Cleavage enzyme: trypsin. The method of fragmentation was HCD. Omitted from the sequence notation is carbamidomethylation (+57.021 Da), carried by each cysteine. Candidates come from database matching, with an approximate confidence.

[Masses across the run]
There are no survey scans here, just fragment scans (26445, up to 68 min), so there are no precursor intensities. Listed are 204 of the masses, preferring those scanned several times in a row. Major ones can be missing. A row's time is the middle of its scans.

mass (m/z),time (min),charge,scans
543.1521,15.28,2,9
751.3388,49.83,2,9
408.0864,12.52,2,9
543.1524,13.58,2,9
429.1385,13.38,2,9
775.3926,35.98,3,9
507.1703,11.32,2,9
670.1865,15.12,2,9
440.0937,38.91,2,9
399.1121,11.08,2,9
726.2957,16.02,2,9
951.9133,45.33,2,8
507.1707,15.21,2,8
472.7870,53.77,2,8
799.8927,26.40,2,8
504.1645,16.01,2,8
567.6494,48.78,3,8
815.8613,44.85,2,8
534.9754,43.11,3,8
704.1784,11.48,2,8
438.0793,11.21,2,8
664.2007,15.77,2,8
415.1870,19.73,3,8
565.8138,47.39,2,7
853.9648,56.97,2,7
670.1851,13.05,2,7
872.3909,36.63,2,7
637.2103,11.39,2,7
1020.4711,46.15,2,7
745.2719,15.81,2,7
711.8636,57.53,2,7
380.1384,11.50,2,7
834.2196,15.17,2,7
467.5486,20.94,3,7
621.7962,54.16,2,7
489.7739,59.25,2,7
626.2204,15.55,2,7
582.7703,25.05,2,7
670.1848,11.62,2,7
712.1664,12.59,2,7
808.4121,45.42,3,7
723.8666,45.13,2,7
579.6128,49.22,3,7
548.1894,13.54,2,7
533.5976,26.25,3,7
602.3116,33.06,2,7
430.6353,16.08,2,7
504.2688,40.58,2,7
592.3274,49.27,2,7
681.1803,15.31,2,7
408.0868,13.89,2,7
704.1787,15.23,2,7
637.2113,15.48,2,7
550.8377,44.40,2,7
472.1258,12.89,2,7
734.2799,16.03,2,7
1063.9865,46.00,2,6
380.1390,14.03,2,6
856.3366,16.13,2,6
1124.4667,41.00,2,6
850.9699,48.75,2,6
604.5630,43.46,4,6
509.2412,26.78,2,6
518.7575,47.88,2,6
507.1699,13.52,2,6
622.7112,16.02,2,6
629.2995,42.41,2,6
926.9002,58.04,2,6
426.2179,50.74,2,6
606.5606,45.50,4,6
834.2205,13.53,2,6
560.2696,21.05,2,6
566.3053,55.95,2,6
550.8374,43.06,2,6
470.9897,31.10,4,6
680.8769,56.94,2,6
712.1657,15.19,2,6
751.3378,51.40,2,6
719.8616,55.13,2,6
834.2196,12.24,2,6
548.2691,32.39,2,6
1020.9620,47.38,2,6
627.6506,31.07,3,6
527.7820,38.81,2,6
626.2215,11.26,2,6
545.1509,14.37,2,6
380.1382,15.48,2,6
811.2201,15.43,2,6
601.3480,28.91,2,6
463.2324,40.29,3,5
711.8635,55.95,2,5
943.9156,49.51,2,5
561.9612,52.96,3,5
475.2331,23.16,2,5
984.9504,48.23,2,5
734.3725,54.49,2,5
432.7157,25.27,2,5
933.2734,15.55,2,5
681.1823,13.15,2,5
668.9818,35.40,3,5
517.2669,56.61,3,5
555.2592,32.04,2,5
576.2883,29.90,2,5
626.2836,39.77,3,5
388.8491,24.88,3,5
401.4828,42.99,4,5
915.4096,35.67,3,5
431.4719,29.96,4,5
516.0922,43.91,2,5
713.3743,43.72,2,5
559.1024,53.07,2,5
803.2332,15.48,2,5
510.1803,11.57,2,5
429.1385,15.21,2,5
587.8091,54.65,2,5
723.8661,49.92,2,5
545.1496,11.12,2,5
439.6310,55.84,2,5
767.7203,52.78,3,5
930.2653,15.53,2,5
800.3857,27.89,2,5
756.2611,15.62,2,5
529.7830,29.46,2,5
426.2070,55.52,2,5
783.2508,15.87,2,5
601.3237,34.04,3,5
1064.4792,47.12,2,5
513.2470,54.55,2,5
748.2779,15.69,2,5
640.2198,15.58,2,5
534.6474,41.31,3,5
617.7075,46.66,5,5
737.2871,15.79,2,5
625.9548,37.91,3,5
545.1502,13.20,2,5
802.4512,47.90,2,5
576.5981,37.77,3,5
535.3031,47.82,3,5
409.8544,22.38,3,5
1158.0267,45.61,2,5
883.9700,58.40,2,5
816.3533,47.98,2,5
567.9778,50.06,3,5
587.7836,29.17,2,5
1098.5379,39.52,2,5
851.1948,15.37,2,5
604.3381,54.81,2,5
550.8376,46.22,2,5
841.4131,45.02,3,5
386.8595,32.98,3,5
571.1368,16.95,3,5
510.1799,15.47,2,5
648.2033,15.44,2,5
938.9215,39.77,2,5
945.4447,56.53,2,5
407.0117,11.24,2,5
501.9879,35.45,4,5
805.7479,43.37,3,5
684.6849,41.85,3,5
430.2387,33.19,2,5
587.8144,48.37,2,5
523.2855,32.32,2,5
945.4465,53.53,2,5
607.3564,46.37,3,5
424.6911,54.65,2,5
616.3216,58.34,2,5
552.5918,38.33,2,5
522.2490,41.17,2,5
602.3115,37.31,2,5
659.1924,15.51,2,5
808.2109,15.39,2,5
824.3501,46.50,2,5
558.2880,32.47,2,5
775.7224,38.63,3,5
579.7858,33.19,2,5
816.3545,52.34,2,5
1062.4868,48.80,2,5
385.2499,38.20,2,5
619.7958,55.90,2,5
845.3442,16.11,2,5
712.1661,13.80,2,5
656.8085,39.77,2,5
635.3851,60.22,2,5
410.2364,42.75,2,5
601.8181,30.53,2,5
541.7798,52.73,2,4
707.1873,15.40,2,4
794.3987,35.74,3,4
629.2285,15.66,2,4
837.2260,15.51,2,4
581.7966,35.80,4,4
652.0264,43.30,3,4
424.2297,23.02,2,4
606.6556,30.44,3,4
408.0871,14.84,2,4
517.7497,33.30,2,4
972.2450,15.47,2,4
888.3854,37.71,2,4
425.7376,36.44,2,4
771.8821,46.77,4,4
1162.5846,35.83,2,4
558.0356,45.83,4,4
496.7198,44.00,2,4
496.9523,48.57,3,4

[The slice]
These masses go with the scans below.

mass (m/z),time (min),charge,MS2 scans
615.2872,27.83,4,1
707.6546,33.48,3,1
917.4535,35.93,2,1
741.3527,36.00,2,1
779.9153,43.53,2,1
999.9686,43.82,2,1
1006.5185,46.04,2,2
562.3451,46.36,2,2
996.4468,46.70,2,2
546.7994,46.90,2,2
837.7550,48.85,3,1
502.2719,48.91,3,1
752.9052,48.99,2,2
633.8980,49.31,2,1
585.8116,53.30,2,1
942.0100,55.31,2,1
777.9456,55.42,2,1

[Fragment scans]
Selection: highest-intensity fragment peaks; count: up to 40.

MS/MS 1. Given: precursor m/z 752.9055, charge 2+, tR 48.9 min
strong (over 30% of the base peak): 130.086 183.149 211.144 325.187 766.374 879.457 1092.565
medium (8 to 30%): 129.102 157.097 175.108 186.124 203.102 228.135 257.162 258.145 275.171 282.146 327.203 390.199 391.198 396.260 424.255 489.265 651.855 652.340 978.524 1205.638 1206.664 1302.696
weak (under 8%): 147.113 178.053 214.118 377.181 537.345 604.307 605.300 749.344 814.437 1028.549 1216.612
Peptide candidates:
  TTPINVINYVDQK (0.99)
Fragment matches: y1-H2O 129.102 | y1-NH3 130.086 | y1 147.113 | a2 175.108 | internal-PI-CO 183.149 | internal-NV-CO 186.124 | b2 203.102 | internal-PI 211.144 | internal-NV 214.118 | internal-IN 228.135 | y2-H2O 257.162 | y2-NH3 258.145 | y2 275.171 | b3-H2O 282.146 | internal-PIN 325.187 | internal-INV 327.203 | internal-NYV 377.181 | y3 390.199 | internal-INY 391.198 | internal-PINV 424.255 | y4 489.265 | y11^2 651.855 | y6-NH3 749.344 | y6 766.374 | y7 879.457 | y8 978.524 | y9 1092.565 | y10 1205.638 | y11 1302.696

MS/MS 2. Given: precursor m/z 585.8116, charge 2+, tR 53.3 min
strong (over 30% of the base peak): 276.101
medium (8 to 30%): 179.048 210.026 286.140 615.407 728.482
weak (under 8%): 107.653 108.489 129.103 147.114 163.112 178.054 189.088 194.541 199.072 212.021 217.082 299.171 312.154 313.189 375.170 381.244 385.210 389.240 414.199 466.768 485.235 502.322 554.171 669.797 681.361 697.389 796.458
Peptide candidates:
  VADVQAIVVPC (0.99)
Fragment matches: y1 179.048 | y2 276.101 | b3 286.140 | internal-VQA 299.171 | internal-QAI 313.189 | y3 375.170 | b4 385.210 | internal-ADVQ 414.199 | b7 697.389 | b8 796.458

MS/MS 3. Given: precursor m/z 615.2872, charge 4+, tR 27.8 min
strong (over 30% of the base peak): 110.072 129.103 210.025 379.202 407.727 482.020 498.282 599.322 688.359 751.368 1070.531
Peptide candidates:
  KENLEHLGGM[Oxidation]SEASSDGTTHSVR (0.60)
Fragment matches: Imm-H 110.072 | y7^2 379.202 | y4 498.282 | y5 599.322 | b6 751.368

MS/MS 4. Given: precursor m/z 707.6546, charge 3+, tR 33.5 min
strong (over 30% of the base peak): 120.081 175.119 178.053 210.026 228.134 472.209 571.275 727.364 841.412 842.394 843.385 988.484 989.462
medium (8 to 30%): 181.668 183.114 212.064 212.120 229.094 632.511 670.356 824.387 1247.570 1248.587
Peptide candidates:
  INNNNSSEGTTFN[Deamidated]GVVCHR (0.70)
Fragment matches: Imm-F 120.081 | y1 175.119 | b2 228.134 | internal-NN 229.094 | y3 472.209 | y4 571.275 | y6 727.364 | y7 842.394 | y8 989.462 | y11 1248.587

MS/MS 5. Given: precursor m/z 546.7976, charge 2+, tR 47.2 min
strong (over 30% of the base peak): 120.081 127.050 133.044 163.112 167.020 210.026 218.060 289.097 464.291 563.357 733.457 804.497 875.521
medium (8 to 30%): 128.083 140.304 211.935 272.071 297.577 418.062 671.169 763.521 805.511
Peptide candidates:
  CGAAAVVGFLK (0.99)
Fragment matches: Imm-F 120.081 | a1 133.044 | b2 218.060 | b3 289.097 | y4 464.291 | y5 563.357 | y7 733.457 | y8 804.497 | y9 875.521

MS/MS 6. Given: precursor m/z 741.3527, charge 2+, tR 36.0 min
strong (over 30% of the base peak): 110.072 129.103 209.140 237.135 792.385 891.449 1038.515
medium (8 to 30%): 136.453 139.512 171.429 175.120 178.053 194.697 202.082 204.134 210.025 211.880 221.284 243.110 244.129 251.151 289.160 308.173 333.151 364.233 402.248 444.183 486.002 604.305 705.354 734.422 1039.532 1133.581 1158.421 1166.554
Peptide candidates:
  SNNQFVSTSDINR (0.99)
Fragment matches: y1 175.120 | b2 202.082 | internal-NQ 243.110 | y2 289.160 | y3 402.248 | b4 444.183 | y5 604.305 | y6 705.354 | y7 792.385 | y8 891.449 | y9 1038.515

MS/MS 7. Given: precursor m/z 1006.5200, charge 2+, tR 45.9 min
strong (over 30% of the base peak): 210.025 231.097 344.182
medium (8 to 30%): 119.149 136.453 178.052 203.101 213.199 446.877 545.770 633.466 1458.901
Peptide candidates: unassigned

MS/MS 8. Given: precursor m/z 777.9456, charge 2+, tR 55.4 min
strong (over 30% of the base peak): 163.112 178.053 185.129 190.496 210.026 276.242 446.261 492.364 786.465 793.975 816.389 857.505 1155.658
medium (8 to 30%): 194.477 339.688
Peptide candidates:
  LASQANIAQVLGELK (0.90)
Fragment matches: b2 185.129 | y4 446.261 | y7 786.465 | y8 857.505 | y11 1155.658

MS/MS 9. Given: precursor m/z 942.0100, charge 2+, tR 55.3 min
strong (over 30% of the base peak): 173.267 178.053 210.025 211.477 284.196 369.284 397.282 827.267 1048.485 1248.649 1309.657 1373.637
Peptide candidates:
  IILGLPVEPVNVM[Oxidation]AGCGK (0.60)
Fragment matches: internal-ILG 284.196 | a4 369.284 | b4 397.282 | y10 1048.485 | y13-CH4SO 1309.657 | y13 1373.637

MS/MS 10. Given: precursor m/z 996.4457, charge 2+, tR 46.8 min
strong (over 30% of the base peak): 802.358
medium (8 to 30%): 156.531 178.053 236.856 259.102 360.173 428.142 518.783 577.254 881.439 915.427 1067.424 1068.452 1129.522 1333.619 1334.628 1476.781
Peptide candidates:
  NSGADDVGFVDIPQGDEEK (0.90)
Fragment matches: b3 259.102 | b5-NH3 428.142 | y5 577.254 | y7 802.358 | y8 915.427 | y10 1129.522 | y12 1333.619 | y12+i 1334.628

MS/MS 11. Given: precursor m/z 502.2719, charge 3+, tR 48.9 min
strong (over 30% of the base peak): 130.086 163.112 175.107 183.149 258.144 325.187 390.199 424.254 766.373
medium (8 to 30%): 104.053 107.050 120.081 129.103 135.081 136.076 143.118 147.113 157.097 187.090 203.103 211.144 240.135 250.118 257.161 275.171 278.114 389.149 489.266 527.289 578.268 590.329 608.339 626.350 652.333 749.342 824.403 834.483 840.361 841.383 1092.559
The same neutral mass as scan 1, at another charge and at about the same time. The peaks in common include scan 1's b2, y1, y2, y3, y4, y6 and y9.
Peptide candidates:
  TTPINVINYVDQK (0.99)
Fragment matches: y1-H2O 129.103 | y1-NH3 130.086 | Imm-Y 136.076 | y1 147.113 | a2 175.107 | internal-PI-CO 183.149 | y3-NH3^2 187.090 | b2 203.103 | internal-PI 211.144 | internal-NY-CO 250.118 | y2-H2O 257.161 | y2-NH3 258.144 | y2 275.171 | internal-NY 278.114 | internal-PIN 325.187 | y3 390.199 | internal-PINV 424.254 | y4 489.266 | b5 527.289 | b6-H2O 608.339 | b6 626.350 | y5 652.333 | y6-NH3 749.342 | y6 766.373 | y9 1092.559

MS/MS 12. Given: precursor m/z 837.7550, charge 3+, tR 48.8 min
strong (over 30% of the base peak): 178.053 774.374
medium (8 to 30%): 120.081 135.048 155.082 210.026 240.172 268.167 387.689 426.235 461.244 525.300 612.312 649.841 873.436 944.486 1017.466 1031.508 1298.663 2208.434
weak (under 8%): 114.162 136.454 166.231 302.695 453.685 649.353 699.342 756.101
Peptide candidates:
  ETQRLMQ[Deamidated]EPVPGISAVPSETNAR (0.45)
  ETQ[Deamidated]RLMQEPVPGISAVPSETNAR (0.40)
Fragment matches (best match): internal-PG 155.082 | internal-PGI 268.167 | y7^2 387.689 | internal-PGISA 426.235 | y4 461.244 | internal-PGISAV 525.300 | y13^2 649.841 | y7 774.374 | y8 873.436 | y9 944.486 | b8 1017.466 | y10 1031.508 | y13 1298.663

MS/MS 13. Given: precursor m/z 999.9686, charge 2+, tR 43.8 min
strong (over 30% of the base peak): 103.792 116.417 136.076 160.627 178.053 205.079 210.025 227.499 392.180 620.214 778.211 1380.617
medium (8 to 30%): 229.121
Peptide candidates:
  EVYLNPEESTDVANYQK (0.60)
Fragment matches: Imm-Y 136.076 | b2 229.121 | b3 392.180 | y12 1380.617

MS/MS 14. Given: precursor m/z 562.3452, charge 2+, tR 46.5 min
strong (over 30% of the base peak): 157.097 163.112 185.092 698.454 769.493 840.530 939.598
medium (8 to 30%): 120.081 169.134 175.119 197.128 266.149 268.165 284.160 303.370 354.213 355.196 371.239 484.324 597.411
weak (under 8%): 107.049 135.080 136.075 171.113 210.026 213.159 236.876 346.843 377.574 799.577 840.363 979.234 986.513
Peptide candidates:
  SPVAATLLPVR (0.99)
Fragment matches: a2 157.097 | internal-PV-CO 169.134 | internal-VA 171.113 | y1 175.119 | b2 185.092 | internal-PV 197.128 | b3-H2O 266.149 | internal-PVA 268.165 | b3 284.160 | y3-NH3 354.213 | b4 355.196 | y3 371.239 | y4 484.324 | y5 597.411 | y6 698.454 | y7 769.493 | y8 840.530 | y9 939.598

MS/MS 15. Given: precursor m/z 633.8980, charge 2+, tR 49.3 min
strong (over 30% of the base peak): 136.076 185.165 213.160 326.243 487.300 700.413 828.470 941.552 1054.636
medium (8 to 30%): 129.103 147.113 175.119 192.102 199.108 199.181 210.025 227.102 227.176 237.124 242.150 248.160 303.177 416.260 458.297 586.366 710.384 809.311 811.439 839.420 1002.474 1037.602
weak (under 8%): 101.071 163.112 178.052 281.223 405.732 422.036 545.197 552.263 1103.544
Peptide candidates:
  IVLLQNVALQR (0.99)
Fragment matches: Imm-Q 101.071 | y1 175.119 | a2 185.165 | internal-LL-CO 199.181 | b2 213.160 | internal-LL 227.176 | internal-LQ 242.150 | y2 303.177 | b3 326.243 | y3 416.260 | y4 487.300 | y5 586.366 | y6 700.413 | y7-NH3 811.439 | y7 828.470 | y8 941.552 | y9-NH3 1037.602 | y9 1054.636

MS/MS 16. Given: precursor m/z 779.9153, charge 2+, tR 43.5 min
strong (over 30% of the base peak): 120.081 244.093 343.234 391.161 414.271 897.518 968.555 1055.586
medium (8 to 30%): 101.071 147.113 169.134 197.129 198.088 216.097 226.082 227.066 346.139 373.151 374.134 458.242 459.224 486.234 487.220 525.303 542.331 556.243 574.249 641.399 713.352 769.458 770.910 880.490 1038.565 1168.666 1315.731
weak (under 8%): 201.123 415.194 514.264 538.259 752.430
Peptide candidates:
  QDFLSAQQVQAPVK (0.99)
Fragment matches: a1 101.071 | Imm-F 120.081 | y1 147.113 | internal-PV-CO 169.134 | internal-PV 197.129 | internal-LS 201.123 | a2 216.097 | b2-H2O 226.082 | b2-NH3 227.066 | b2 244.093 | y3 343.234 | b3-H2O 373.151 | b3-NH3 374.134 | b3 391.161 | y4 414.271 | internal-SAQQ 415.194 | b4-H2O 486.234 | b4-NH3 487.220 | y5-NH3 525.303 | y5 542.331 | b5-NH3 574.249 | y6 641.399 | y7-NH3 752.430 | y7 769.458 | prec-H2O^2 770.910 | y8-NH3 880.490 | y8 897.518 | y9 968.555 | y10-NH3 1038.565 | y10 1055.586 | y11 1168.666 | y12 1315.731

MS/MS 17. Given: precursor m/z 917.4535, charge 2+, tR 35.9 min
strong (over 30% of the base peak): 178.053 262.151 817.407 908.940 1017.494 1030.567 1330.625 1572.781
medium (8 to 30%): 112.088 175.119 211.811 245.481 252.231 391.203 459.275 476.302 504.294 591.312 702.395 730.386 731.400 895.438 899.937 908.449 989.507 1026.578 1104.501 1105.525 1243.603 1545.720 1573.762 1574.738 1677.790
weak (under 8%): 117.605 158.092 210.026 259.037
Peptide candidates:
  RYALPEGTEPETVESR (0.99)
Fragment matches: Imm-R-NH3 112.088 | y1-NH3 158.092 | y1 175.119 | y2 262.151 | b3 391.203 | a4 476.302 | b4 504.294 | y5 591.312 | a6 702.395 | b6 730.386 | y7 817.407 | prec-H2O^2 908.449 | prec-NH3^2 908.940 | a9 989.507 | b9 1017.494 | y10 1104.501 | b11 1243.603 | y12 1330.625 | b14 1572.781 | y15 1677.790

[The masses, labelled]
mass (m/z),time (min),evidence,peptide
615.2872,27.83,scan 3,KENLEHLGGM[Oxidation]SEASSDGTTHSVR (uncertain)
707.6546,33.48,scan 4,INNNNSSEGTTFN[Deamidated]GVVCHR (uncertain)
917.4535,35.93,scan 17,RYALPEGTEPETVESR
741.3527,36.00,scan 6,SNNQFVSTSDINR
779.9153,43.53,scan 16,QDFLSAQQVQAPVK
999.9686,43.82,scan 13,EVYLNPEESTDVANYQK (uncertain)
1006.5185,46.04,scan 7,not assigned
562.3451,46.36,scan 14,SPVAATLLPVR
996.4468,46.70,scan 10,NSGADDVGFVDIPQGDEEK
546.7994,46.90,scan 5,CGAAAVVGFLK
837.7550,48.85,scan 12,ETQRLMQ[Deamidated]EPVPGISAVPSETNAR (uncertain)
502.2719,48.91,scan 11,TTPINVINYVDQK
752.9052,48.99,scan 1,TTPINVINYVDQK
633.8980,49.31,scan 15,IVLLQNVALQR
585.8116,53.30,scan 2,VADVQAIVVPC
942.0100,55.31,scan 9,IILGLPVEPVNVM[Oxidation]AGCGK (uncertain)
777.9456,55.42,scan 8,LASQANIAQVLGELK